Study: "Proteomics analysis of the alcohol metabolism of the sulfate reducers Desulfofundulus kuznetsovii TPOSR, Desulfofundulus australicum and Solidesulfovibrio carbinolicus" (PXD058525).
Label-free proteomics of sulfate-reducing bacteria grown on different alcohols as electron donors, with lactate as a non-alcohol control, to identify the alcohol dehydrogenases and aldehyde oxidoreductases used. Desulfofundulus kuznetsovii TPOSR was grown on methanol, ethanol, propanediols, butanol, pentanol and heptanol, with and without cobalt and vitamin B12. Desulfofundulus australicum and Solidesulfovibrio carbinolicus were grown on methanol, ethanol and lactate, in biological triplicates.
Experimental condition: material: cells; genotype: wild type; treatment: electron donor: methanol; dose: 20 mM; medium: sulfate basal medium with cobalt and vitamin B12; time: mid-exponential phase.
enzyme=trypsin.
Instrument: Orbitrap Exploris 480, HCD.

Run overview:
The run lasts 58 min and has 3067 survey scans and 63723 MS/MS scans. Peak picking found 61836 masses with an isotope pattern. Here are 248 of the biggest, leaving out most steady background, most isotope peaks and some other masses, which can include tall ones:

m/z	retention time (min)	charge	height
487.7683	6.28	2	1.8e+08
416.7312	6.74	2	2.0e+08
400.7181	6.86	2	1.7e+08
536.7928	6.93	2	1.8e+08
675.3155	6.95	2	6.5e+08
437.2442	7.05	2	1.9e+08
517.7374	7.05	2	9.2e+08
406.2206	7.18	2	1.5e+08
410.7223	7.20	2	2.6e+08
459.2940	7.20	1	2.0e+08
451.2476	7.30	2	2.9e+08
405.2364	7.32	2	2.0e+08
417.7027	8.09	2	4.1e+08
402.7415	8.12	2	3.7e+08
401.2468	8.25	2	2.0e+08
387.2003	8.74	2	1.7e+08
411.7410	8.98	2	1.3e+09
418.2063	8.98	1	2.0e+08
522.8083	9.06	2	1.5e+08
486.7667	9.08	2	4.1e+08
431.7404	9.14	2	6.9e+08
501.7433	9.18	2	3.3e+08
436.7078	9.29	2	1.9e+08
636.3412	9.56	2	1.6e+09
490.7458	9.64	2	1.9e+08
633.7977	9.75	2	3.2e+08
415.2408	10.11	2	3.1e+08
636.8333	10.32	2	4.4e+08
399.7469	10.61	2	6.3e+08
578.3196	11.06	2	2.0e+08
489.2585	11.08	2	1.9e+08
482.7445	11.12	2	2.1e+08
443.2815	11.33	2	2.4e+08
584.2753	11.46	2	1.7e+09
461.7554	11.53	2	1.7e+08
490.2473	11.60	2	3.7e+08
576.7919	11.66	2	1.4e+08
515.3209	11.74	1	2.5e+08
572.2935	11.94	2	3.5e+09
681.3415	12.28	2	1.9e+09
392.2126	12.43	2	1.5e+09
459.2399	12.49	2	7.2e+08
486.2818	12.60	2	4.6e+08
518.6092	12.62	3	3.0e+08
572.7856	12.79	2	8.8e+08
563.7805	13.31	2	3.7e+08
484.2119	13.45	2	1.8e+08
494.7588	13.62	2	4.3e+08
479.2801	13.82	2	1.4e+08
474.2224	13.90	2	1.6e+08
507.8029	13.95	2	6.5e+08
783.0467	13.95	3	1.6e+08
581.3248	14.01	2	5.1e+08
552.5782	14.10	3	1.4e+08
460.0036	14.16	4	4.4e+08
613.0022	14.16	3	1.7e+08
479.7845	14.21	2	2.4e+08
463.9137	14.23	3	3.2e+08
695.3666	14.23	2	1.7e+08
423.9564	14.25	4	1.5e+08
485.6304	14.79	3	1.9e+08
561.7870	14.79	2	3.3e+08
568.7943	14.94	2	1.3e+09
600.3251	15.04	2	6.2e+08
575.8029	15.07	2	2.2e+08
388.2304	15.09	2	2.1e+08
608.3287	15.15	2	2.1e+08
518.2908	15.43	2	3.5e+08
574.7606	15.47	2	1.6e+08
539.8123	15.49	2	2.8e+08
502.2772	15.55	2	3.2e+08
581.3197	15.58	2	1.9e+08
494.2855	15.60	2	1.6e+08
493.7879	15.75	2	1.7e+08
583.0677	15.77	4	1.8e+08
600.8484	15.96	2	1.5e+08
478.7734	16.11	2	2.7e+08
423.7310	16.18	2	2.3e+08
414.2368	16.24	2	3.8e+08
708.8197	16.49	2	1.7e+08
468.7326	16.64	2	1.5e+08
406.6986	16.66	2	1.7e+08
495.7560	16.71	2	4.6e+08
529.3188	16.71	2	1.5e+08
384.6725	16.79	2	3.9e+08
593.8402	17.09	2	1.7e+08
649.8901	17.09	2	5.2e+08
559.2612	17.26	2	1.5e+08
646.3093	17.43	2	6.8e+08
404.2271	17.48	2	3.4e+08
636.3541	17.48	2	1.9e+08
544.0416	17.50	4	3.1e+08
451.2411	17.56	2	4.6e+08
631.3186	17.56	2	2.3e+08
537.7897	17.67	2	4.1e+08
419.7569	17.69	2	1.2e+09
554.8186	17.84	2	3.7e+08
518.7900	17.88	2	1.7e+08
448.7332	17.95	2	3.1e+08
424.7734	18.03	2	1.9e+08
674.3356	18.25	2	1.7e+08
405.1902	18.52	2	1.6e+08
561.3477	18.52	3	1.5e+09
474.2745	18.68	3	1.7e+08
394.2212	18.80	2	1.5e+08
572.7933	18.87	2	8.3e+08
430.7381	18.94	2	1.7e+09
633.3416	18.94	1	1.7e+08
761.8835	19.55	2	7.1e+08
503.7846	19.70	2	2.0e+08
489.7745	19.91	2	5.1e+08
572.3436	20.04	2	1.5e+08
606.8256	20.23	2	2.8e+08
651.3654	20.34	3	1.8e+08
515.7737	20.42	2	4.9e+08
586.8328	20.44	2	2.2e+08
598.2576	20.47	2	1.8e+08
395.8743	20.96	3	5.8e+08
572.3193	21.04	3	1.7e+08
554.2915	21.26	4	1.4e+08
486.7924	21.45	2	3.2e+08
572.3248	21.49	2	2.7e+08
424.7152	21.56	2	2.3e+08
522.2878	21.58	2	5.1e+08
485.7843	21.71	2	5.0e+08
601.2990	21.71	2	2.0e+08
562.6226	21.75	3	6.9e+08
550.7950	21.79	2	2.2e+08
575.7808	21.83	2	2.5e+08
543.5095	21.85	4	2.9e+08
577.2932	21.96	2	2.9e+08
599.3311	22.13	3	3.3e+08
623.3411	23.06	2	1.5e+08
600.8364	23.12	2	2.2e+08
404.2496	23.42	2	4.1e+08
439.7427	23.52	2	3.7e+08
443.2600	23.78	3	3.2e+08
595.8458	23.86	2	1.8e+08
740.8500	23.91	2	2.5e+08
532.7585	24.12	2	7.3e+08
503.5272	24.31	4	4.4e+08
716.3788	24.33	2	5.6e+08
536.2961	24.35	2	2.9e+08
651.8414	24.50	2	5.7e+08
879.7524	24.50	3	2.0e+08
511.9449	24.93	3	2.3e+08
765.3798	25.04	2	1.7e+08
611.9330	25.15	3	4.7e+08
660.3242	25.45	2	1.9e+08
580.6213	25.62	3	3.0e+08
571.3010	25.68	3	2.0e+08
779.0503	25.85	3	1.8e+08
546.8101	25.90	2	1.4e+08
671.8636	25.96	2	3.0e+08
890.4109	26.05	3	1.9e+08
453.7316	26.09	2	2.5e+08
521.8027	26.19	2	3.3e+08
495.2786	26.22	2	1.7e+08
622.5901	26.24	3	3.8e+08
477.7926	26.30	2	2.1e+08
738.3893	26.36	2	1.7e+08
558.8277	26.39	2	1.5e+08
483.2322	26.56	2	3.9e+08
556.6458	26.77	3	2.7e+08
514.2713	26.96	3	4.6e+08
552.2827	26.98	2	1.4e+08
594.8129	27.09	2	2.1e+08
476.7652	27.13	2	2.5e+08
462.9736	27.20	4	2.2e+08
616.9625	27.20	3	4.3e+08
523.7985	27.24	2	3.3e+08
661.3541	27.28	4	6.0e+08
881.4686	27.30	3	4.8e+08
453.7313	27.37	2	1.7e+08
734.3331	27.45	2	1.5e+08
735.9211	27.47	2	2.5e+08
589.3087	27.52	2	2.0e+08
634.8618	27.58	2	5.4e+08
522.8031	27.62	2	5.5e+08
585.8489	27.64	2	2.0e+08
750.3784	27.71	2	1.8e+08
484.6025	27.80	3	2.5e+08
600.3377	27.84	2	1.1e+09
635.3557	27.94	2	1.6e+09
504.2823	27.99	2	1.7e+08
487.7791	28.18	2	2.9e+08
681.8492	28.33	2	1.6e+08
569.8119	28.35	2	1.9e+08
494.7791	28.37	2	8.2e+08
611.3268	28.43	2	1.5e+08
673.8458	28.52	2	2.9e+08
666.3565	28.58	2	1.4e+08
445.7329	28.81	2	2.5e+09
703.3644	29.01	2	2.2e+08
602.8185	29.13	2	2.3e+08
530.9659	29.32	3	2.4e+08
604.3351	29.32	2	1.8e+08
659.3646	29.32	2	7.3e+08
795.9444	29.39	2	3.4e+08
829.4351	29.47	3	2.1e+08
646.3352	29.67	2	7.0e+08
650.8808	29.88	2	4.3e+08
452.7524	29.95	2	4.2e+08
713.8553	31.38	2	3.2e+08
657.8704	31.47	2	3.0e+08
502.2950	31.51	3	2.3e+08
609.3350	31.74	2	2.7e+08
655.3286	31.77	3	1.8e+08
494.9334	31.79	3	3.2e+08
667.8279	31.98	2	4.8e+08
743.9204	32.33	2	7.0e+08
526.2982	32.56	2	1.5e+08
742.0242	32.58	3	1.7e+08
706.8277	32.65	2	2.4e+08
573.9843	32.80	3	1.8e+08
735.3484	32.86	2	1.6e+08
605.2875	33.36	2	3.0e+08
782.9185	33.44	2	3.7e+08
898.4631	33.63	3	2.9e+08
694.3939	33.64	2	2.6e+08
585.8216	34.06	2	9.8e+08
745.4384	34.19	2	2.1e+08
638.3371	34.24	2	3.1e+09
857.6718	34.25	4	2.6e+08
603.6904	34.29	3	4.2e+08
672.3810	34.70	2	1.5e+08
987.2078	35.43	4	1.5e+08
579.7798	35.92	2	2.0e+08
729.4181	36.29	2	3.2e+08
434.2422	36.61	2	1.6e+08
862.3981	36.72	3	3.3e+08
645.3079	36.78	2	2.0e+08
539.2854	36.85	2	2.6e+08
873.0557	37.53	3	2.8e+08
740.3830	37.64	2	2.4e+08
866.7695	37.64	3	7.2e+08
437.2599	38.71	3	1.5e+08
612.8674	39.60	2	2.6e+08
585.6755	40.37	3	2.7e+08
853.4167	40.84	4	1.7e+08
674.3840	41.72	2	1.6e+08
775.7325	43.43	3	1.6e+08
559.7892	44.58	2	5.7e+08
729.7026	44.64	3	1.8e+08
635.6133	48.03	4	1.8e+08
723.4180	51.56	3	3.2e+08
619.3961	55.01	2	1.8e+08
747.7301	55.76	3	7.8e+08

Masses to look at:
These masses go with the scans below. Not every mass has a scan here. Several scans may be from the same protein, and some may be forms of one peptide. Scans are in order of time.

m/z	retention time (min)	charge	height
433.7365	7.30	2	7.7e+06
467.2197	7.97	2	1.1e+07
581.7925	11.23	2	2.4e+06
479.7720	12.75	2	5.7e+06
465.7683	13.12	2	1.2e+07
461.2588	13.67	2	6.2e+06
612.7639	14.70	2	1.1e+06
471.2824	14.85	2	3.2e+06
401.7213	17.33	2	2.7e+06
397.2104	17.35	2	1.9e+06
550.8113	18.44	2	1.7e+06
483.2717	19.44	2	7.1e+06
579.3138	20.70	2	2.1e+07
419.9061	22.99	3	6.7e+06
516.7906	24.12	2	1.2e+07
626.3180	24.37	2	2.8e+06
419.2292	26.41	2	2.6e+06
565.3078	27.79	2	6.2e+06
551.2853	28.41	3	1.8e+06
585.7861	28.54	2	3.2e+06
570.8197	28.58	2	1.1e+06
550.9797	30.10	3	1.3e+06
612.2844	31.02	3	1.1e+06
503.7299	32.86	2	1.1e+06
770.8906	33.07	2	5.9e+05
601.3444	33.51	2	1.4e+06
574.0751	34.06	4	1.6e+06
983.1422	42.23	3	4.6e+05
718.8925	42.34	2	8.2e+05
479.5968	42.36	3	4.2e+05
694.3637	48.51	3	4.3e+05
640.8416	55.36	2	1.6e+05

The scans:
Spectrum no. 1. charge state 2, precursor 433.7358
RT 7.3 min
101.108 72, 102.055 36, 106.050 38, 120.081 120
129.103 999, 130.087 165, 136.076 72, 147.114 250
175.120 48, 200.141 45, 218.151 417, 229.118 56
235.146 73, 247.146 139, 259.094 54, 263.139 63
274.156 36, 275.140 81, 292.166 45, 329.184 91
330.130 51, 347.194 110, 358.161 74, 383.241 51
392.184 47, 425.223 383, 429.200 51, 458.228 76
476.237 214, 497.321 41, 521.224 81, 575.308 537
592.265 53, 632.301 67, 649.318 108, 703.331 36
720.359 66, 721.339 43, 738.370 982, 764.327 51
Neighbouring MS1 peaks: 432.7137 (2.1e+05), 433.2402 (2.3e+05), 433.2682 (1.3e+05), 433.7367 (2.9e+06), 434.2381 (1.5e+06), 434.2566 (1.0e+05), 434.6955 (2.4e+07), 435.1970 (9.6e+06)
Likeliest peptide: KYVEEAK [near certain]
Protein: Ribosome-recycling factor (frr, A0A4P6HIY7, Solidesulfovibrio carbinolicus)
Annotation:
147.114 y1
218.151 y2
347.194 y3
476.237 y4
575.308 y5
738.370 y6
292.166 b2
649.318 b5
720.359 b6
129.103 y1-H2O
130.087 y1-NH3
200.141 y2-H2O
329.184 y3-H2O
458.228 y4-H2O
721.339 y6-NH3
274.156 b2-H2O
275.140 b2-NH3
632.301 b5-NH3
703.331 b6-NH3
101.108 a1
425.223 precursor-NH3 2+
229.118 int VE
235.146 int YV-CO
259.094 int EE
263.139 int YV
330.130 int EEA
358.161 int VEE
392.184 int YVE
429.200 int VEEA
521.224 int YVEE
102.055 Imm-E
136.076 Imm-Y

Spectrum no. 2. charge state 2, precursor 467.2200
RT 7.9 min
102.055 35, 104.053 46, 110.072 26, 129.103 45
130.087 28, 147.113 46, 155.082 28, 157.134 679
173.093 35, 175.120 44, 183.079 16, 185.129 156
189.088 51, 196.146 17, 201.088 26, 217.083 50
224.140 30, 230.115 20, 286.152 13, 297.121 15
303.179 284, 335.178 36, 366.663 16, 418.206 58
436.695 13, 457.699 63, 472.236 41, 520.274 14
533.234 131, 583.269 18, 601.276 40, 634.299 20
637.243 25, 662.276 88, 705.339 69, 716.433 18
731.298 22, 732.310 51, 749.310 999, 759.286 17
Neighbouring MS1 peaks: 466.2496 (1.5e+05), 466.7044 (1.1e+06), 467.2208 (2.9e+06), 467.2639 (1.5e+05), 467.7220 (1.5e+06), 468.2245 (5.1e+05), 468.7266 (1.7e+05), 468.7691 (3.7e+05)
Likeliest peptide: AISEDDQR [near certain]
Protein: Ribosome-recycling factor (frr, A0A4P6HIY7, Solidesulfovibrio carbinolicus)
Annotation:
175.120 y1
303.179 y2
418.206 y3
533.234 y4
662.276 y5
749.310 y6
185.129 b2
286.152 y2-NH3
731.298 y6-H2O
157.134 a2
189.088 int SE-CO
217.083 int SE
102.055 Imm-E

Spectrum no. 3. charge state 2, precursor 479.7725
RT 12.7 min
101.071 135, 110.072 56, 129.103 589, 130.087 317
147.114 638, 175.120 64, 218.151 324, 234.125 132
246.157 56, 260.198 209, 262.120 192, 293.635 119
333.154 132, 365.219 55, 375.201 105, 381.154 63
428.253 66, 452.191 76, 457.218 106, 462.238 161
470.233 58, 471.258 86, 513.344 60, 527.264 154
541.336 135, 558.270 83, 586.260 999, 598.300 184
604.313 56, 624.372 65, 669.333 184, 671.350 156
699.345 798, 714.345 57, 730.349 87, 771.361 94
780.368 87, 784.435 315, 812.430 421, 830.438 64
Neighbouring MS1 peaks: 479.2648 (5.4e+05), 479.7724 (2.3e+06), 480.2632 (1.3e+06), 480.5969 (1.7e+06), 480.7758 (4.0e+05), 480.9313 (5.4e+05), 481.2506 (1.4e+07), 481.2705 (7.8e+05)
Likeliest peptide: RDANELLK [very likely]
Protein: Ribosome-recycling factor (frr, A0A4P6HIY7, Solidesulfovibrio carbinolicus)
Annotation:
147.114 y1
260.198 y2
457.218 b4
586.260 b5
293.635 b5 2+
699.345 b6
812.430 b7
129.103 y1-H2O
130.087 y1-NH3
671.350 a6
784.435 a7
471.258 precursor-NH3 2+
Probably mixed in: KIDALTQAAGHDAK [z=3] - y2 218.151, b4 428.253, y5 527.264, b5 541.336, y6 598.300, y7 669.333

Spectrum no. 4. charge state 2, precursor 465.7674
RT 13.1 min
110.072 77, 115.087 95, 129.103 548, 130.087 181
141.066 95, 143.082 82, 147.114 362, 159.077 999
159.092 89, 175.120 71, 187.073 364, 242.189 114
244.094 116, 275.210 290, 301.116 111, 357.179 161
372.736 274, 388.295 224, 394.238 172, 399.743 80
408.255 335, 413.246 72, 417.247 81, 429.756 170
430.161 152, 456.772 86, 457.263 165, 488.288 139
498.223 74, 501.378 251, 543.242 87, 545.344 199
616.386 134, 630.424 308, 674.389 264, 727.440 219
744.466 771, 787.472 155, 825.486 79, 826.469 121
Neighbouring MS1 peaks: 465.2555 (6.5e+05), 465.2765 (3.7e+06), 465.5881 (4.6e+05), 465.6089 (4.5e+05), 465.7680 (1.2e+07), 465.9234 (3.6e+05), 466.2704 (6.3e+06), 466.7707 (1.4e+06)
Likeliest peptide: DANELLKK [near certain]
Protein: Ribosome-recycling factor (frr, A0A4P6HIY7, Solidesulfovibrio carbinolicus)
Annotation:
147.114 y1
275.210 y2
388.295 y3
501.378 y4
630.424 y5
744.466 y6
372.736 y6 2+
408.255 y7 2+
187.073 b2
301.116 b3
430.161 b4
543.242 b5
129.103 y1-H2O
130.087 y1-NH3
727.440 y6-NH3
399.743 y7-NH3 2+
159.077 a2
242.189 int LK
244.094 int NE
357.179 int NEL
Probably mixed in: AALEKLER [z=2] - b2 143.082, y1 175.120, y3 417.247, y4 545.344, y5 674.389, y6 787.472

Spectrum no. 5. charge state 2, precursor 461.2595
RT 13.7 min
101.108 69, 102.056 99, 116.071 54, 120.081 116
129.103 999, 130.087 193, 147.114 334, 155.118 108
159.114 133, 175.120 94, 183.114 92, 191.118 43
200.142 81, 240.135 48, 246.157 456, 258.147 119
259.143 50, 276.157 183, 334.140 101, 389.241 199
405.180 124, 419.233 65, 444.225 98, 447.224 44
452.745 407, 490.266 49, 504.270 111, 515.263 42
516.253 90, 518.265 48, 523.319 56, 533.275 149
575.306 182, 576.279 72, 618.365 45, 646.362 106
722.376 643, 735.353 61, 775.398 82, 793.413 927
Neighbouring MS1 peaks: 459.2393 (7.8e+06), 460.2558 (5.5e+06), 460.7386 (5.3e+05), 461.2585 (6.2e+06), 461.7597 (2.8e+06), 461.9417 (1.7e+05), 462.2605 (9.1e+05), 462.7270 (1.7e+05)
Likeliest peptide: KAFADIEK [near certain]
Protein: Ribosome-recycling factor (frr, A0A4P6HIY7, Solidesulfovibrio carbinolicus)
Annotation:
147.114 y1
276.157 y2
389.241 y3
504.270 y4
575.306 y5
722.376 y6
793.413 y7
200.142 b2
533.275 b5
646.362 b6
775.398 b7
129.103 y1-H2O
130.087 y1-NH3
258.147 y2-H2O
183.114 b2-NH3
515.263 b5-H2O
516.253 b5-NH3
101.108 a1
618.365 a6
452.745 precursor-NH3 2+
334.140 int FAD
405.180 int AFAD
447.224 int FADI
102.056 Imm-E
120.081 Imm-F

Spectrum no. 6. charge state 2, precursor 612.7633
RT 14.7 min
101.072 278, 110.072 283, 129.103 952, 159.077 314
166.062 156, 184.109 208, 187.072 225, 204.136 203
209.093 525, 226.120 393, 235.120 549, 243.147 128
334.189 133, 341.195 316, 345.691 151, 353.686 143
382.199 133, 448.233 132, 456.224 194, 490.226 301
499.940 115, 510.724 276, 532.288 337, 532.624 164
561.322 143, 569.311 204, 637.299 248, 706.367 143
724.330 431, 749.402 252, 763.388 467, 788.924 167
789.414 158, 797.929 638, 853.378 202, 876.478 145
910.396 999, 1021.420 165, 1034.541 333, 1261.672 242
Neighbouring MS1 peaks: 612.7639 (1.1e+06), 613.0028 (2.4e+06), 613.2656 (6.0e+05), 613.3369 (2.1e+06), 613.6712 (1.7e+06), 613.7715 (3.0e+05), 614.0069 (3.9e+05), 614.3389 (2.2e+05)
Likeliest peptide: DAQGESFGEER [near certain]
Protein: Histidine kinase (C3Y92_15445, A0A4P6HMT6, Solidesulfovibrio carbinolicus)
Annotation:
490.226 y4
637.299 y5
724.330 y6
853.378 y7
910.396 y8
187.072 b2
1021.420 y9-NH3
510.724 y9-H2O 2+
159.077 a2
101.072 Imm-Q
Probably mixed in: NKPHVNIGTIGHIDHGK [z=3] - y2 204.136, b2 243.147, y3 341.195, y4 456.224, y5 569.311, y6 706.367, y7 763.388, y8 876.478, y10 1034.541, y12 1261.672

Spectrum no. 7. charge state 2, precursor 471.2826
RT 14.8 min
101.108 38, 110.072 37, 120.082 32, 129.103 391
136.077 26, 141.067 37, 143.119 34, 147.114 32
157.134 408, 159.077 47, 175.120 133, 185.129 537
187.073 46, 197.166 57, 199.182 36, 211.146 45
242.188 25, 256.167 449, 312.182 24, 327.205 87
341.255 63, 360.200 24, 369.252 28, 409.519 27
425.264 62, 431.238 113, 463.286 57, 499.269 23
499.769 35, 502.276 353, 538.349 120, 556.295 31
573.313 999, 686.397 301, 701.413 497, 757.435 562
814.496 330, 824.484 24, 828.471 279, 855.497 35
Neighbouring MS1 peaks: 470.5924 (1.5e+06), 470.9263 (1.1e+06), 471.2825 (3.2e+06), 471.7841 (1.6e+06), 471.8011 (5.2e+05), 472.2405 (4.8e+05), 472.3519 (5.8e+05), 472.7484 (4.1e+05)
Likeliest peptide: IAAIAAANAR [near certain]
Protein: Histidine kinase (C3Y92_15445, A0A4P6HMT6, Solidesulfovibrio carbinolicus)
Annotation:
175.120 y1
360.200 y3
431.238 y4
502.276 y5
573.313 y6
686.397 y7
757.435 y8
828.471 y9
185.129 b2
256.167 b3
369.252 b4
157.134 a2
341.255 a4
327.205 int AAIA
Probably mixed in: KLYLIHR [z=2] - b2 242.188, y2 312.182, y3 425.264, y4 538.349, y5 701.413, y6 814.496

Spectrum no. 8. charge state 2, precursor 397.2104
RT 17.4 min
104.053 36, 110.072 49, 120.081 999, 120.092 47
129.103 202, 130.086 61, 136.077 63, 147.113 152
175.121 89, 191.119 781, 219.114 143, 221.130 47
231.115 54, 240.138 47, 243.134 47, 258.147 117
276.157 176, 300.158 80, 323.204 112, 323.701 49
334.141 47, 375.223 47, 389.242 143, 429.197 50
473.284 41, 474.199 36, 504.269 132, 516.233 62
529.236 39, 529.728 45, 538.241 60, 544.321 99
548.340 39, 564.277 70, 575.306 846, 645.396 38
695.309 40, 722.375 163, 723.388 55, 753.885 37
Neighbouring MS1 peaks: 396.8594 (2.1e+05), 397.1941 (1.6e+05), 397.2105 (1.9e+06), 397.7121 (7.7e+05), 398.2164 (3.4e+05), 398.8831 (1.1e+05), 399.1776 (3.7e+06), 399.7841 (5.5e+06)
Compared with scan 5, this peptide measures about 128.10 Da lighter. The peaks in common include scan 5's y1, y2, y3, y4, y5 and y6.
Likeliest peptide: AFADIEK [near certain]
Protein: Ribosome-recycling factor (frr, A0A4P6HIY7, Solidesulfovibrio carbinolicus)
Annotation:
147.113 y1
276.157 y2
389.242 y3
504.269 y4
575.306 y5
722.375 y6
219.114 b2
129.103 y1-H2O
130.086 y1-NH3
258.147 y2-H2O
191.119 a2
243.134 int IE
300.158 int ADI
334.141 int FAD
429.197 int ADIE
120.081 Imm-F

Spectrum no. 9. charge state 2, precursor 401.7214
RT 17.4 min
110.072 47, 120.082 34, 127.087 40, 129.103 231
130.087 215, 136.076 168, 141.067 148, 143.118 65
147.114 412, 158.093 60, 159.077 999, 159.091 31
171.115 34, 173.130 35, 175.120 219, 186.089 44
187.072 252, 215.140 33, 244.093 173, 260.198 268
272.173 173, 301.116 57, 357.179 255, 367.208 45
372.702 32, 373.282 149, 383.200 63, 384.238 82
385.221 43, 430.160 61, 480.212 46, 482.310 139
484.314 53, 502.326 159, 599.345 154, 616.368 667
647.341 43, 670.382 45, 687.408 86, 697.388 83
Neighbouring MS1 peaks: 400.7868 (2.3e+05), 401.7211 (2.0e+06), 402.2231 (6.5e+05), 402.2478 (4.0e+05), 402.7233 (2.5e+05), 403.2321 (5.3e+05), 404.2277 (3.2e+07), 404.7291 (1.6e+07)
Relative to scan 4, this peptide measures about 128.09 Da lighter. The peaks in common include scan 4's b2, b3, b4 and y1. Moved by the same mass: scan 4's y3 to 260.198 (y2 here), y4 to 373.282 (y3 here), y5 to 502.326 (y4 here), y6 to 616.368 (y5 here).
Likeliest peptide: DANELLK [near certain]
Protein: Ribosome-recycling factor (frr, A0A4P6HIY7, Solidesulfovibrio carbinolicus)
Annotation:
147.114 y1
260.198 y2
373.282 y3
502.326 y4
616.368 y5
687.408 y6
187.072 b2
301.116 b3
430.160 b4
129.103 y1-H2O
130.087 y1-NH3
484.314 y4-H2O
599.345 y5-NH3
670.382 y6-NH3
159.077 a2
158.093 int AN-CO
186.089 int AN
244.093 int NE
357.179 int NEL

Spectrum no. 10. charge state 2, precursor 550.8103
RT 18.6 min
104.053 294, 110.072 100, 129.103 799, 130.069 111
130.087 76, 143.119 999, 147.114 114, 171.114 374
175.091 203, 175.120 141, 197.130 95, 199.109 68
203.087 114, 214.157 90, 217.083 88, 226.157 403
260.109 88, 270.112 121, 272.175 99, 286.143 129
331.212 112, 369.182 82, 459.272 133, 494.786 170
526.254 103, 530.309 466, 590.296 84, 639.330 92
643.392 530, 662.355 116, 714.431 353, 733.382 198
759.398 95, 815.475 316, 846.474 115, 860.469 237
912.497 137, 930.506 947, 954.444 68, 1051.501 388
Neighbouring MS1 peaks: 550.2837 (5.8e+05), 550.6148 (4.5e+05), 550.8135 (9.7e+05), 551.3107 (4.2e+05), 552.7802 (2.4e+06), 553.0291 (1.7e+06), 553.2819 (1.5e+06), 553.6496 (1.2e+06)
Likeliest peptide: AVDTALAQGVR [near certain]
Protein: Glycoside hydrolase family 42 N-terminal domain-containing protein (C3Y92_16805, A0A4P6HQ27, Solidesulfovibrio carbinolicus)
Annotation:
175.120 y1
331.212 y3
459.272 y4
530.309 y5
643.392 y6
714.431 y7
815.475 y8
930.506 y9
171.114 b2
286.143 b3
912.497 y9-H2O
369.182 b4-H2O
143.119 a2
217.083 int DT

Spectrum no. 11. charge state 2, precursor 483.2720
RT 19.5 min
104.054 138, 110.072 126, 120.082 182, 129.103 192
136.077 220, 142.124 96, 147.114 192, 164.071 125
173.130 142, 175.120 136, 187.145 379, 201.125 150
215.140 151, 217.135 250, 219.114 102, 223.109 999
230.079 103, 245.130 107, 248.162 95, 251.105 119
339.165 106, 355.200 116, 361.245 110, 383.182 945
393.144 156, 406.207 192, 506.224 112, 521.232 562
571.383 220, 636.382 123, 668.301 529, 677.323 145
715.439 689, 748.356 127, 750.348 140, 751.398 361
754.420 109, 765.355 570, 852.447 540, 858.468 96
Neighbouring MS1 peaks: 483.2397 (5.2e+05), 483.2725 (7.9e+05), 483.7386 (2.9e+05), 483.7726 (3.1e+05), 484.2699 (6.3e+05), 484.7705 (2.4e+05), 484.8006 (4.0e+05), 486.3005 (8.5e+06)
Likeliest peptide: LTDNYIVK [near certain]
Protein: Ribosome-recycling factor (frr, A0A4P6HIY7, Solidesulfovibrio carbinolicus)
Annotation:
147.114 y1
636.382 y5
751.398 y6
852.447 y7
215.140 b2
129.103 y1-H2O
187.145 a2
136.077 Imm-Y

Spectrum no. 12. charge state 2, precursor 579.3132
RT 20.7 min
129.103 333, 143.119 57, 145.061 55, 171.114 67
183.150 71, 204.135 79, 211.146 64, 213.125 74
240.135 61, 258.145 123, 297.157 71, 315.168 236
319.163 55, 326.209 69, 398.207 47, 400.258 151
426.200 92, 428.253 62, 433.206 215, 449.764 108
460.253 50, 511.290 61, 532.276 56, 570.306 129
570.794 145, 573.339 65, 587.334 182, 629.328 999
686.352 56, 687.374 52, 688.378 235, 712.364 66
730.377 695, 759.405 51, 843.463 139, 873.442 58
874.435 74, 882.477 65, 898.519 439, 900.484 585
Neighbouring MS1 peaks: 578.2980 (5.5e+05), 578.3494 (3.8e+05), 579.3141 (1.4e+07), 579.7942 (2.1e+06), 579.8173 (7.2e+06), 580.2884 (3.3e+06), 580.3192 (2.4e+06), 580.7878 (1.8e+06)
Likeliest peptide: SGLGLTPVNDGK [near certain]
Protein: Ribosome-recycling factor (frr, A0A4P6HIY7, Solidesulfovibrio carbinolicus)
Annotation:
204.135 y2
319.163 y3
433.206 y4
532.276 y5
629.328 y6
730.377 y7
843.463 y8
900.484 y9
145.061 b2
258.145 b3
315.168 b4
428.253 b5
129.103 y1-H2O
712.364 y7-H2O
882.477 y9-H2O
240.135 b3-H2O
297.157 b4-H2O
511.290 b6-H2O
400.258 a5
570.306 precursor-H2O 2+
143.119 int GL-CO
171.114 int GL
426.200 int PVND

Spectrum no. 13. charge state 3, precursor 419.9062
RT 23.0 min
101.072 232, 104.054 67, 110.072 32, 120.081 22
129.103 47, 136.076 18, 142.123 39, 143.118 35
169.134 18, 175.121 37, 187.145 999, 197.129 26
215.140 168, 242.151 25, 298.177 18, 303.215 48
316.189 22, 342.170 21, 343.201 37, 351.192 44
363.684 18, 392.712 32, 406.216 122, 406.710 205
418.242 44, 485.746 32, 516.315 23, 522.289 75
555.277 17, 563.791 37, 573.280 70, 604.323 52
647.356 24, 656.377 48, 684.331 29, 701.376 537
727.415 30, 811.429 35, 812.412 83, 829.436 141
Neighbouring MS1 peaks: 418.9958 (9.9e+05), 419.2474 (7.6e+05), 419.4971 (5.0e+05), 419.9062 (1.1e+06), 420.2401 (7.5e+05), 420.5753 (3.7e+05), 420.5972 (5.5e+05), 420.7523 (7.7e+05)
Likeliest peptide: TITIQPWDRK [near certain]
Protein: Ribosome-recycling factor (frr, A0A4P6HIY7, Solidesulfovibrio carbinolicus)
Annotation:
303.215 y2
418.242 y3
604.323 y4
701.376 y5
351.192 y5 2+
829.436 y6
522.289 y8 2+
215.140 b2
316.189 b3
129.103 y1-H2O
811.429 y6-H2O
812.412 y6-NH3
406.216 y6-H2O 2+
406.710 y6-NH3 2+
197.129 b2-H2O
298.177 b3-H2O
187.145 a2
242.151 int IQ
343.201 int TIQ
101.072 Imm-Q

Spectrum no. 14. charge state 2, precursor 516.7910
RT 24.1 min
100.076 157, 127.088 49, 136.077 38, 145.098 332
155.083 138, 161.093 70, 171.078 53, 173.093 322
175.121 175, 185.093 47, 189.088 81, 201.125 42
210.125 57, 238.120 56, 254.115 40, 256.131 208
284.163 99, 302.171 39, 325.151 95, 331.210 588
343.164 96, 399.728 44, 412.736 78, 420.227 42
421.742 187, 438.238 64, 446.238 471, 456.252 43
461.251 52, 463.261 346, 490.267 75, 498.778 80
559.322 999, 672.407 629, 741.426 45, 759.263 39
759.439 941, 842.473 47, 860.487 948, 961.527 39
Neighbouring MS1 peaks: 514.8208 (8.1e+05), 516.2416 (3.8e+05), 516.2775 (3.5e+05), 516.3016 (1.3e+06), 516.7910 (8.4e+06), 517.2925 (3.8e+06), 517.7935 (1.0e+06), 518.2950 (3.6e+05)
Likeliest peptide: ATTSLLDGVR [near certain]
Protein: Ribosome-recycling factor (frr, A0A4P6HIY7, Solidesulfovibrio carbinolicus)
Annotation:
175.121 y1
331.210 y3
446.238 y4
559.322 y5
672.407 y6
759.439 y7
860.487 y8
961.527 y9
173.093 b2
741.426 y7-H2O
842.473 y8-H2O
421.742 y8-H2O 2+
155.083 b2-H2O
256.131 b3-H2O
343.164 b4-H2O
145.098 a2
161.093 int TS-CO
171.078 int TS-H2O
189.088 int TS
201.125 int SL
284.163 int TSL-H2O
302.171 int TSL

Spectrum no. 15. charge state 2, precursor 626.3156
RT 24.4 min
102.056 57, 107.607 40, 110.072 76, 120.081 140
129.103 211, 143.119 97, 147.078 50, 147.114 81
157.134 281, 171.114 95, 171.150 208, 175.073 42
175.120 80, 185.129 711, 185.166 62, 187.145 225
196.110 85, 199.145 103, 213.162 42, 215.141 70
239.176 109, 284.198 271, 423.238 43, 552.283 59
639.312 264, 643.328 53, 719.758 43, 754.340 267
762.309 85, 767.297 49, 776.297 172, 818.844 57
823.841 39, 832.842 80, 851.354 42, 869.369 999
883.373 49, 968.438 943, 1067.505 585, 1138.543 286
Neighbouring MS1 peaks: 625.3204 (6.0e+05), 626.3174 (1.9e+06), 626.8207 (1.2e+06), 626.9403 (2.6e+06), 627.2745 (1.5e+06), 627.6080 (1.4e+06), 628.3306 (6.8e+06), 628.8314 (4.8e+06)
Likeliest peptide: IAVVDDSETFR [near certain]
Protein: Histidine kinase (C3Y92_15445, A0A4P6HMT6, Solidesulfovibrio carbinolicus)
Annotation:
175.120 y1
423.238 y3
552.283 y4
639.312 y5
754.340 y6
869.369 y7
968.438 y8
1067.505 y9
1138.543 y10
185.129 b2
284.198 b3
851.354 y7-H2O
157.134 a2
143.119 int AV-CO
171.114 int AV
171.150 int VV-CO
199.145 int VV
102.056 Imm-E
120.081 Imm-F

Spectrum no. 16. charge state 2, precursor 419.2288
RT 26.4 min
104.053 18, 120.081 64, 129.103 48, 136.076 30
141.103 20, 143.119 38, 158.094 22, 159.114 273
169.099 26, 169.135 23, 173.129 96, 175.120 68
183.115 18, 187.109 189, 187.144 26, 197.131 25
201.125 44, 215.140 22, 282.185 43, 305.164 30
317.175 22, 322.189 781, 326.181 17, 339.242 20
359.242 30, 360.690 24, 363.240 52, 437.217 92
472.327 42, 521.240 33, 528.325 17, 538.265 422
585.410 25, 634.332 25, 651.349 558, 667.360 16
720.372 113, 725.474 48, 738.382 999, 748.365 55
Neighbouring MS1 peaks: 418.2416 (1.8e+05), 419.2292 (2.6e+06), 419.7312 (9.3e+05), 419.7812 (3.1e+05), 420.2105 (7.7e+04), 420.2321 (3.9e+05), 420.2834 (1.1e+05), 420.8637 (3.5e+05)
Likeliest peptide: VSLTDFR [near certain]
Protein: Glycoside hydrolase family 42 N-terminal domain-containing protein (C3Y92_16805, A0A4P6HQ27, Solidesulfovibrio carbinolicus)
Annotation:
175.120 y1
322.189 y2
437.217 y3
538.265 y4
651.349 y5
326.181 y5 2+
738.382 y6
187.109 b2
158.094 y1-NH3
305.164 y2-NH3
521.240 y4-NH3
317.175 y5-H2O 2+
720.372 y6-H2O
360.690 y6-H2O 2+
169.099 b2-H2O
282.185 b3-H2O
159.114 a2
173.129 int SL-CO
183.115 int SL-H2O
187.144 int LT-CO
197.131 int LT-H2O
201.125 int SL
215.140 int LT
120.081 Imm-F

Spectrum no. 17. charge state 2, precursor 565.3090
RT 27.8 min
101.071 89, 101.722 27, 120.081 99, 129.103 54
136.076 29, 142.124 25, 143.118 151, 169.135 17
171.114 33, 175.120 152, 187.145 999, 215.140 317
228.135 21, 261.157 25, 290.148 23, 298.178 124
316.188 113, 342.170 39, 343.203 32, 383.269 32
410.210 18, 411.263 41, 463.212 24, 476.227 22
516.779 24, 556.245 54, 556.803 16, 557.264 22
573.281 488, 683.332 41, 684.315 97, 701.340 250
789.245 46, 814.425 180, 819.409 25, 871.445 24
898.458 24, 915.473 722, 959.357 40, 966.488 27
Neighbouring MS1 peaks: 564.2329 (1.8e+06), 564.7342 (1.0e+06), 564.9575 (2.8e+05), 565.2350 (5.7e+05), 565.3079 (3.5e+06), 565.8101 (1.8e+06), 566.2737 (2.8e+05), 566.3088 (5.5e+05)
Relative to scan 13, the neutral mass is about 128.09 Da lighter. Shared peaks include scan 13's b2 and b3. Moved by the same mass: that scan's y2 to 175.120 (y1 here), y3 to 290.148 (y2 here), y4 to 476.227 (y3 here), y5 to 573.281 (y4 here), y6 to 701.340 (y5 here).
Likeliest peptide: TITIQPWDR [near certain]
Protein: Ribosome-recycling factor (frr, A0A4P6HIY7, Solidesulfovibrio carbinolicus)
Annotation:
175.120 y1
290.148 y2
476.227 y3
573.281 y4
701.340 y5
814.425 y6
915.473 y7
215.140 b2
316.188 b3
683.332 y5-H2O
684.315 y5-NH3
342.170 y5-H2O 2+
298.178 b3-H2O
411.263 b4-H2O
187.145 a2
101.071 Imm-Q

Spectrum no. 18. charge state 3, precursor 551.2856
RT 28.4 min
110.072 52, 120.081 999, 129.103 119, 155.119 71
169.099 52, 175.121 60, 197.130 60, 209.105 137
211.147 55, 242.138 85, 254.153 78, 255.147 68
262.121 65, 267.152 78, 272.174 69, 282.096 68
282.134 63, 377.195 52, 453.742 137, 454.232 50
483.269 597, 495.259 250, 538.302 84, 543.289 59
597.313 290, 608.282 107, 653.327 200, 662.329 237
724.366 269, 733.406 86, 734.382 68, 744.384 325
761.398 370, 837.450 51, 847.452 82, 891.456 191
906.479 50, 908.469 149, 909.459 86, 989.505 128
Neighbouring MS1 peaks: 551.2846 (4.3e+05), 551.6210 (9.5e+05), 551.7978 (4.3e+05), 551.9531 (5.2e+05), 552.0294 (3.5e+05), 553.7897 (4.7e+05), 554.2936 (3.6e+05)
Likeliest peptide: AHPAIDGVFFNPNPR [near certain]
Protein: Glycoside hydrolase family 42 N-terminal domain-containing protein (C3Y92_16805, A0A4P6HQ27, Solidesulfovibrio carbinolicus)
Annotation:
175.121 y1
272.174 y2
483.269 y4
242.138 y4 2+
597.313 y5
744.384 y6
891.456 y7
209.105 b2
377.195 b4
662.329 b7
761.398 b8
908.469 b9
255.147 y2-NH3
733.406 a8
169.099 int PA
262.121 int FN
454.232 int PAIDG
110.072 Imm-H
120.081 Imm-F

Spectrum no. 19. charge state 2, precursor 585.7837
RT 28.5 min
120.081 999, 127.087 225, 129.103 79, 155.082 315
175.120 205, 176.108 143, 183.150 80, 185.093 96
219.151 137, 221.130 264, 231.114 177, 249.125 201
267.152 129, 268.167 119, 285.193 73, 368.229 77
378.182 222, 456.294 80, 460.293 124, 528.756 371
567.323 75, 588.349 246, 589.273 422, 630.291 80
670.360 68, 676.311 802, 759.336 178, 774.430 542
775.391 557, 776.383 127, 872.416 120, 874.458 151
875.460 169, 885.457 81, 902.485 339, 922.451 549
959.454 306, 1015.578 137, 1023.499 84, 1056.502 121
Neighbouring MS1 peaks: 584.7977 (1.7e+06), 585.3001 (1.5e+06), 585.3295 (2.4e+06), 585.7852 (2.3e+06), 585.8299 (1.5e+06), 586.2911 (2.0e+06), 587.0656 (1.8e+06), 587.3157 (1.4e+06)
Likeliest peptide: FTFVSPGMER [very likely]
Protein: Histidine kinase (C3Y92_15445, A0A4P6HMT6, Solidesulfovibrio carbinolicus)
Annotation:
175.120 y1
676.311 y6
922.451 y8
1023.499 y9
249.125 b2
231.114 b2-H2O
378.182 b3-H2O
221.130 a2
185.093 int SP
120.081 Imm-F
Probably mixed in: GPLQWQATIR [z=2] - b2 155.082, b3 268.167, y4 460.293, y5 588.349, y6 774.430, y7 902.485, y8 1015.578

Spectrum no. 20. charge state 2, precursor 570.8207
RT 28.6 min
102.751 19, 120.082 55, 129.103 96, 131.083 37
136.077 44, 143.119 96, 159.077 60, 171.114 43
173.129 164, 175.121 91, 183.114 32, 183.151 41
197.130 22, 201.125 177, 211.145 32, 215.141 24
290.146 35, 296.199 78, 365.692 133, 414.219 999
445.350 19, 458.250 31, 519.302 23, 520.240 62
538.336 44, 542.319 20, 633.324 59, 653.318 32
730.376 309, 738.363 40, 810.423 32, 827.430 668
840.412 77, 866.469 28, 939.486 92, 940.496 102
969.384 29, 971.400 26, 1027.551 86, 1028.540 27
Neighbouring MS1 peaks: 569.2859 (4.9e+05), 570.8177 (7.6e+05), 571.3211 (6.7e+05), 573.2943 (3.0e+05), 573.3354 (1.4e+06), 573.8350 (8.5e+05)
Likeliest peptide: ISIPPLTEDR [near certain]
Protein: Ribosome-recycling factor (frr, A0A4P6HIY7, Solidesulfovibrio carbinolicus)
Annotation:
175.121 y1
290.146 y2
520.240 y4
633.324 y5
730.376 y6
365.692 y6 2+
827.430 y7
414.219 y7 2+
1027.551 y9
201.125 b2
183.114 b2-H2O
296.199 b3-H2O
173.129 a2
183.151 int IP-CO
197.130 int LT-H2O
211.145 int IP
215.141 int LT
653.318 int PPLTED

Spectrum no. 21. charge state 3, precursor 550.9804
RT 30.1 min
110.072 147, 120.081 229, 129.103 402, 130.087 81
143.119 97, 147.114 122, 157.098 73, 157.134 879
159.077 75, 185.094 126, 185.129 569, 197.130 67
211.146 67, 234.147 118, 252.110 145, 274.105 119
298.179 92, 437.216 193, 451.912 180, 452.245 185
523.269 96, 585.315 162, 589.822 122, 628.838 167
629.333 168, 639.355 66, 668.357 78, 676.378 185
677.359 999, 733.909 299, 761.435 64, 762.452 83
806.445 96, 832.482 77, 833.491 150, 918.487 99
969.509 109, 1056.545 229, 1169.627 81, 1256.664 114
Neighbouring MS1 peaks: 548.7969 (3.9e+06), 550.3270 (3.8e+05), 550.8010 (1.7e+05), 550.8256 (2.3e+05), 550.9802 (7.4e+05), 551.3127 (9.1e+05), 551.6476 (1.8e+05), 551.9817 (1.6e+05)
Likeliest peptide: AILPSLSYKPEFASK [near certain]
Protein: Uncharacterized protein (C3Y92_19980, A0A4P6HQH3, Solidesulfovibrio carbinolicus)
Annotation:
147.114 y1
234.147 y2
452.245 y4
806.445 y7
969.509 y8
1056.545 y9
1169.627 y10
585.315 y10 2+
1256.664 y11
628.838 y11 2+
677.359 y12 2+
451.912 y12 3+
733.909 y13 2+
185.129 b2
129.103 y1-H2O
130.087 y1-NH3
668.357 y12-H2O 2+
157.134 a2
157.098 int PS-CO
159.077 int AS
185.094 int PS
211.146 int LP
298.179 int LPS
120.081 Imm-F

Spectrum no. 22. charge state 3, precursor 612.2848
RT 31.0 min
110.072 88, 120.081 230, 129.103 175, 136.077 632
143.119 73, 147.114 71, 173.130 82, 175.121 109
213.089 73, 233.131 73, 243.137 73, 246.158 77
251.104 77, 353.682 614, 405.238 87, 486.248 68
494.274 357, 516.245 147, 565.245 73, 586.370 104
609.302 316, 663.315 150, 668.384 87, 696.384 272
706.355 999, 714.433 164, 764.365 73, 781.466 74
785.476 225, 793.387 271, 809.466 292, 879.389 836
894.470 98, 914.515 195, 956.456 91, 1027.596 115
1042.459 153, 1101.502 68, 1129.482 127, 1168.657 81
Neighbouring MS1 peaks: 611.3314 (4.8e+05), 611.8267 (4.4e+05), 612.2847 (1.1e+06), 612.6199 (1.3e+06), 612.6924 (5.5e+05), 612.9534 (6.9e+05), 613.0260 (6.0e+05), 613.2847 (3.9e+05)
Likeliest peptide: RPMMFTDYSPDFTAR [near certain]
Protein: Glycoside hydrolase family 42 N-terminal domain-containing protein (C3Y92_16805, A0A4P6HQ27, Solidesulfovibrio carbinolicus)
Annotation:
175.121 y1
246.158 y2
494.274 y4
609.302 y5
706.355 y6
353.682 y6 2+
793.387 y7
956.456 y8
516.245 b4
663.315 b5
764.365 b6
879.389 b7
1042.459 b8
1129.482 b9
565.245 b9 2+
213.089 int PD
251.104 int YS
120.081 Imm-F
136.077 Imm-Y

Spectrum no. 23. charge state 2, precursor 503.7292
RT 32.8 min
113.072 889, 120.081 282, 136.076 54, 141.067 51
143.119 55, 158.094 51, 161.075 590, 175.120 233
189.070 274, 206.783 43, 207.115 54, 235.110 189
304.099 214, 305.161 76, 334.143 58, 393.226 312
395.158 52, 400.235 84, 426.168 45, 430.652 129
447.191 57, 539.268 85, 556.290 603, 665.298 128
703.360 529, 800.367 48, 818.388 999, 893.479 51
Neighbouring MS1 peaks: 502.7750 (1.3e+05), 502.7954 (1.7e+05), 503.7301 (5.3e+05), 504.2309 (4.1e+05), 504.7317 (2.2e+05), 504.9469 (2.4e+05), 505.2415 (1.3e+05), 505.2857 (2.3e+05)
Likeliest peptide: GMDFYAFR [near certain]
Protein: Glycoside hydrolase family 42 N-terminal domain-containing protein (C3Y92_16805, A0A4P6HQ27, Solidesulfovibrio carbinolicus)
Annotation:
175.120 y1
393.226 y3
556.290 y4
703.360 y5
818.388 y6
189.070 b2
304.099 b3
158.094 y1-NH3
305.161 y2-NH3
539.268 y4-NH3
161.075 a2
207.115 int YA-CO
235.110 int YA
426.168 int DFY
120.081 Imm-F
136.076 Imm-Y

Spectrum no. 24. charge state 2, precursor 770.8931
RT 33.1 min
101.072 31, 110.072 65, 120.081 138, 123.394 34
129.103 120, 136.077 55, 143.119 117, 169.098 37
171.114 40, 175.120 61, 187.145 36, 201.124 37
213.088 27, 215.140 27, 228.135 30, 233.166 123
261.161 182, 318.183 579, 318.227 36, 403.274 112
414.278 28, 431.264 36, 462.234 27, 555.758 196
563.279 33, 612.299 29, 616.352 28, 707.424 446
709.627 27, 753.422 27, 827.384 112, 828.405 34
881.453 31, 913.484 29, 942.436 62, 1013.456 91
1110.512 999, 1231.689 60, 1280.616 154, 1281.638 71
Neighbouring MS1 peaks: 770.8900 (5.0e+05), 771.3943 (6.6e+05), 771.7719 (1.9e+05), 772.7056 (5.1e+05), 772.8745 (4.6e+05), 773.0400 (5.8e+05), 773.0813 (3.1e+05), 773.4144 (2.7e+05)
Likeliest peptide: IFGLPADTYTTADR [near certain]
Protein: Histidine kinase (C3Y92_15445, A0A4P6HMT6, Solidesulfovibrio carbinolicus)
Annotation:
175.120 y1
462.234 y4
563.279 y5
827.384 y7
1013.456 y9
1110.512 y10
555.758 y10 2+
612.299 y11 2+
1280.616 y12
261.161 b2
318.183 b3
431.264 b4
233.166 a2
403.274 a4
143.119 int GL-CO
169.098 int PA
171.114 int GL
120.081 Imm-F
136.077 Imm-Y

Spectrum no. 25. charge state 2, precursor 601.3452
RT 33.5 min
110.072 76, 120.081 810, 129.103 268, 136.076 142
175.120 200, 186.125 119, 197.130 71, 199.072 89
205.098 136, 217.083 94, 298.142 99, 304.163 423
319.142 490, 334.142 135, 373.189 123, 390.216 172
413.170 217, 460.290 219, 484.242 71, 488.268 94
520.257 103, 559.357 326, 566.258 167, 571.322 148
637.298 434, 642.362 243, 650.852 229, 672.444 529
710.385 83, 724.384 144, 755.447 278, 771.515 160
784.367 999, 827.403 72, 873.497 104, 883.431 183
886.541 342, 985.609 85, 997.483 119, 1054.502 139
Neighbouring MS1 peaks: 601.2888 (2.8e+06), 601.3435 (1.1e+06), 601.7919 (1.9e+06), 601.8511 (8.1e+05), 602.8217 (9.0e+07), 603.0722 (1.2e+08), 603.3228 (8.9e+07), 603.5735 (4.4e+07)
Likeliest peptide: ESVDVLVTALR [near certain]
Protein: Histidine kinase (C3Y92_15445, A0A4P6HMT6, Solidesulfovibrio carbinolicus)
Annotation:
175.120 y1
460.290 y4
559.357 y5
672.444 y6
771.515 y7
886.541 y8
985.609 y9
217.083 b2
199.072 b2-H2O
298.142 b3-H2O
413.170 b4-H2O
Probably mixed in: FGNVFAFDER [z=2] - b2 205.098, y2 304.163, b3 319.142, y4 566.258, y5 637.298, y6 784.367, y7 883.431, y8 997.483, y9 1054.502

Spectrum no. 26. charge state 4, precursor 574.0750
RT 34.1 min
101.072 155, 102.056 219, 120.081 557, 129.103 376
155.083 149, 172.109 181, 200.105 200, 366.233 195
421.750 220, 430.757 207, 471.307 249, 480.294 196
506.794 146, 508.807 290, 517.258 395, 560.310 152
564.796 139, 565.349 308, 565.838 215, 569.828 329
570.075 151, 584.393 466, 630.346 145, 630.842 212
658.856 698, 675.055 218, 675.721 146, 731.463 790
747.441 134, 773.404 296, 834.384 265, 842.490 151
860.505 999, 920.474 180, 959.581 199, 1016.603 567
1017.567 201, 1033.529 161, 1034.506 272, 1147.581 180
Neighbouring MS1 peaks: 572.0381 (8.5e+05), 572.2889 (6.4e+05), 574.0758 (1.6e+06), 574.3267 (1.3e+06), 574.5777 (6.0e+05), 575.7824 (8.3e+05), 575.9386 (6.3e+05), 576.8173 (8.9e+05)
Likeliest peptide: QAAPPRDDLSLLGVEFIRPKA [very likely]
Protein: Histidine kinase (C3Y92_15445, A0A4P6HMT6, Solidesulfovibrio carbinolicus)
Annotation:
471.307 y4
584.393 y5
731.463 y6
366.233 y6 2+
860.505 y7
430.757 y7 2+
959.581 y8
480.294 y8 2+
1016.603 y9
508.807 y9 2+
565.349 y10 2+
675.055 y18 3+
200.105 b2
842.490 y7-H2O
421.750 y7-H2O 2+
834.384 b8-NH3
1033.529 b10-H2O
1034.506 b10-NH3
517.258 b10-H2O 2+
1147.581 b11-NH3
630.346 b12-H2O 2+
630.842 b12-NH3 2+
658.856 b13-H2O 2+
773.404 b15-NH3 2+
101.072 a1
172.109 a2
569.828 precursor-NH3 4+
102.056 Imm-E
120.081 Imm-F
570.075 precursor-NH3 4+ isotope

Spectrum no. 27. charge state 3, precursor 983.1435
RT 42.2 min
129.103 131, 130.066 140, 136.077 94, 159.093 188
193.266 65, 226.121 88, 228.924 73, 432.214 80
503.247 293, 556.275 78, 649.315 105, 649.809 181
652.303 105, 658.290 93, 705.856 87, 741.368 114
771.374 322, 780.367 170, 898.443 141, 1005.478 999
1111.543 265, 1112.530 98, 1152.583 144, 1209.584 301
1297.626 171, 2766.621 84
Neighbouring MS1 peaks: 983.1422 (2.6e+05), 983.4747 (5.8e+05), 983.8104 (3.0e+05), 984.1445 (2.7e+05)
Likeliest peptide: TSANHFLPGWWLAEQGFPQGAGYQER [very likely]
Protein: Glycoside hydrolase family 42 N-terminal domain-containing protein (C3Y92_16805, A0A4P6HQ27, Solidesulfovibrio carbinolicus)
Annotation:
432.214 y3
652.303 y5
780.367 y7
1005.478 y9
503.247 y9 2+
1209.584 y11
658.290 b6
771.374 b7
1111.543 b10
556.275 b10 2+
1297.626 b11
649.315 b11 2+
705.856 b12 2+
741.368 b13 2+
898.443 b16 2+
226.121 int PQ
136.077 Imm-Y
159.093 Imm-W

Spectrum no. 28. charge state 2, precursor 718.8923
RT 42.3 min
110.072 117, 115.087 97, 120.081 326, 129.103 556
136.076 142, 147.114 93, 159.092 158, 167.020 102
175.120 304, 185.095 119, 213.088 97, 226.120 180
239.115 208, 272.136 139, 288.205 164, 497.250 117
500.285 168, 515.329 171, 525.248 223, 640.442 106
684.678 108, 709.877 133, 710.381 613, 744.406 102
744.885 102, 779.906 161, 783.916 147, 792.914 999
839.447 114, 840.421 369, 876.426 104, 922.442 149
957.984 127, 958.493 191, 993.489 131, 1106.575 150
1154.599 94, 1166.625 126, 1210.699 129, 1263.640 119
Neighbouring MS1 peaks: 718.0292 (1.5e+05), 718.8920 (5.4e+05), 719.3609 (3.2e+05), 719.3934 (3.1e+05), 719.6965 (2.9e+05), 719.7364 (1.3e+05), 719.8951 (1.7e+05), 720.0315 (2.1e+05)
Likeliest peptide: RDFGAFVEALVGR [very likely]
Protein: Glycoside hydrolase family 42 N-terminal domain-containing protein (C3Y92_16805, A0A4P6HQ27, Solidesulfovibrio carbinolicus)
Annotation:
175.120 y1
515.329 y5
272.136 b2
922.442 b8
993.489 b9
497.250 b9 2+
1106.575 b10
1263.640 y12-NH3
709.877 precursor-H2O 2+
710.381 precursor-NH3 2+
120.081 Imm-F

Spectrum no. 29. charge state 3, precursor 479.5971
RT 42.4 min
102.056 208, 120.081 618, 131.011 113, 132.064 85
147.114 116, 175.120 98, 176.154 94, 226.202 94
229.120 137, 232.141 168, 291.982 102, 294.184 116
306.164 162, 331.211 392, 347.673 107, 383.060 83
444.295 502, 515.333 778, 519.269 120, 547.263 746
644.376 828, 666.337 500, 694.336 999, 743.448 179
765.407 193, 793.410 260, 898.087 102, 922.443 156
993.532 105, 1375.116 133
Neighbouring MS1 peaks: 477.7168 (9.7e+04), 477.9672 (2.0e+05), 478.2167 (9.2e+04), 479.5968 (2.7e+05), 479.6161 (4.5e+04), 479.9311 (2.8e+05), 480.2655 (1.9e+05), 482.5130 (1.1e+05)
The same neutral mass as scan 28, at another charge and at about the same time. The peaks in common include that scan's b8, y1 and y5.
Likeliest peptide: RDFGAFVEALVGR [near certain]
Protein: Glycoside hydrolase family 42 N-terminal domain-containing protein (C3Y92_16805, A0A4P6HQ27, Solidesulfovibrio carbinolicus)
Annotation:
175.120 y1
232.141 y2
331.211 y3
444.295 y4
515.333 y5
644.376 y6
743.448 y7
547.263 b5
694.336 b6
347.673 b6 2+
793.410 b7
922.443 b8
519.269 a5
666.337 a6
765.407 a7
229.120 int VE
102.056 Imm-E
120.081 Imm-F

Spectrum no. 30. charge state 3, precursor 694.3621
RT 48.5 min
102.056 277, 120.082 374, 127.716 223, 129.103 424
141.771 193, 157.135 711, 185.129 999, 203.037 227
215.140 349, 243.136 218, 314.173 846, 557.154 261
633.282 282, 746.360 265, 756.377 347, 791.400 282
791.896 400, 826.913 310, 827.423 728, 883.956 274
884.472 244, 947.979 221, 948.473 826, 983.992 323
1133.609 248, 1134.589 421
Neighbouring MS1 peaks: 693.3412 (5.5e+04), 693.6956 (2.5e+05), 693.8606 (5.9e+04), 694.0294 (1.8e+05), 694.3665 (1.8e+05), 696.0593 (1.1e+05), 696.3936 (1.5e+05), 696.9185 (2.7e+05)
Likeliest peptide: unidentified

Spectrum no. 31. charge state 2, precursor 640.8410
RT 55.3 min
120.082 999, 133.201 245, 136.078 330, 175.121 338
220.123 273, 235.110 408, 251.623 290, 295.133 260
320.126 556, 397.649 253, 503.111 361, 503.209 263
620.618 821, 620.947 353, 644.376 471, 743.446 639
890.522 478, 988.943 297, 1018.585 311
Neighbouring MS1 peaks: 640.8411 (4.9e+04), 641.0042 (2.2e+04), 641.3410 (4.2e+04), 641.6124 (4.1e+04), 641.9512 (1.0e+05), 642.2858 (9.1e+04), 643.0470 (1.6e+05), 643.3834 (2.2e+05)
Compared with scan 29, this peptide measures about 156.10 Da lighter. The peaks in common include scan 29's y1, y6 and y7.
Likeliest peptide: DFGAFVEALVGR [near certain]
Protein: Glycoside hydrolase family 42 N-terminal domain-containing protein (C3Y92_16805, A0A4P6HQ27, Solidesulfovibrio carbinolicus)
Annotation:
175.121 y1
644.376 y6
743.446 y7
890.522 y8
1018.585 y10
320.126 b3
235.110 a2
120.082 Imm-F

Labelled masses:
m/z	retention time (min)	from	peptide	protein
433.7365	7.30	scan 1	KYVEEAK	frr
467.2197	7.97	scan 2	AISEDDQR	frr
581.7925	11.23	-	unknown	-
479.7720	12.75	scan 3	RDANELLK	frr
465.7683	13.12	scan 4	DANELLKK	frr
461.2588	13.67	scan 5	KAFADIEK	frr
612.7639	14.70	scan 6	DAQGESFGEER	Histidine kinase (A0A4P6HMT6)
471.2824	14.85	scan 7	IAAIAAANAR	Histidine kinase (A0A4P6HMT6)
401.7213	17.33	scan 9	DANELLK	frr
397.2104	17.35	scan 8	AFADIEK	frr
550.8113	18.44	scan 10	AVDTALAQGVR	Glycoside hydrolase family 42 N-terminal domain-containing protein (A0A4P6HQ27)
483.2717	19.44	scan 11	LTDNYIVK	frr
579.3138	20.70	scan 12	SGLGLTPVNDGK	frr
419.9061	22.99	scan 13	TITIQPWDRK	frr
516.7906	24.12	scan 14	ATTSLLDGVR	frr
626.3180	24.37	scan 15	IAVVDDSETFR	Histidine kinase (A0A4P6HMT6)
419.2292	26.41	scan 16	VSLTDFR	Glycoside hydrolase family 42 N-terminal domain-containing protein (A0A4P6HQ27)
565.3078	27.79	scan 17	TITIQPWDR	frr
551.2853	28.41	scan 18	AHPAIDGVFFNPNPR	Glycoside hydrolase family 42 N-terminal domain-containing protein (A0A4P6HQ27)
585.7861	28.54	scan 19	FTFVSPGMER	Histidine kinase (A0A4P6HMT6)
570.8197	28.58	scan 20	ISIPPLTEDR	frr
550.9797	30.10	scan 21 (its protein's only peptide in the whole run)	AILPSLSYKPEFASK	Uncharacterized protein (A0A4P6HQH3) (rests on one peptide)
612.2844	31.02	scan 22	RPMMFTDYSPDFTAR	Glycoside hydrolase family 42 N-terminal domain-containing protein (A0A4P6HQ27)
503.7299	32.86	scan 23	GMDFYAFR	Glycoside hydrolase family 42 N-terminal domain-containing protein (A0A4P6HQ27)
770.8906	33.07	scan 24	IFGLPADTYTTADR	Histidine kinase (A0A4P6HMT6)
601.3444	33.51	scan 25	ESVDVLVTALR	Histidine kinase (A0A4P6HMT6)
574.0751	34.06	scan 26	QAAPPRDDLSLLGVEFIRPKA	Histidine kinase (A0A4P6HMT6)
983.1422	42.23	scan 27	TSANHFLPGWWLAEQGFPQGAGYQER	Glycoside hydrolase family 42 N-terminal domain-containing protein (A0A4P6HQ27)
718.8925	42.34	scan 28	RDFGAFVEALVGR	Glycoside hydrolase family 42 N-terminal domain-containing protein (A0A4P6HQ27)
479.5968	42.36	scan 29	RDFGAFVEALVGR	Glycoside hydrolase family 42 N-terminal domain-containing protein (A0A4P6HQ27)
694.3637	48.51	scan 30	unknown	-
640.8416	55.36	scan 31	DFGAFVEALVGR	Glycoside hydrolase family 42 N-terminal domain-containing protein (A0A4P6HQ27)

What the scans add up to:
- Scans 1, 2, 3, 4, 5, 8, 9, 11, 12, 13, 14, 17 and 20: 13 peptides of Ribosome-recycling factor (frr, A0A4P6HIY7, Solidesulfovibrio carbinolicus). These scans cover residues 31-40, 63-79, 84-95, 99-108, 118-124, 132-140, 146-153 and 162-169 of its 184 residues.
- Scans 6, 7, 15, 19, 24, 25 and 26: 7 peptides of Histidine kinase (C3Y92_15445, A0A4P6HMT6, Solidesulfovibrio carbinolicus). These scans cover residues 3-13, 163-186, 460-491 and 499-519 of its 519 residues.
- Scans 10, 16, 18, 22, 23, 27, 28, 29 and 31: 8 peptides of Glycoside hydrolase family 42 N-terminal domain-containing protein (C3Y92_16805, A0A4P6HQ27, Solidesulfovibrio carbinolicus). These scans cover residues 83-93, 142-167, 194-206, 247-261, 285-291, 329-336 and 372-386 of its 799 residues.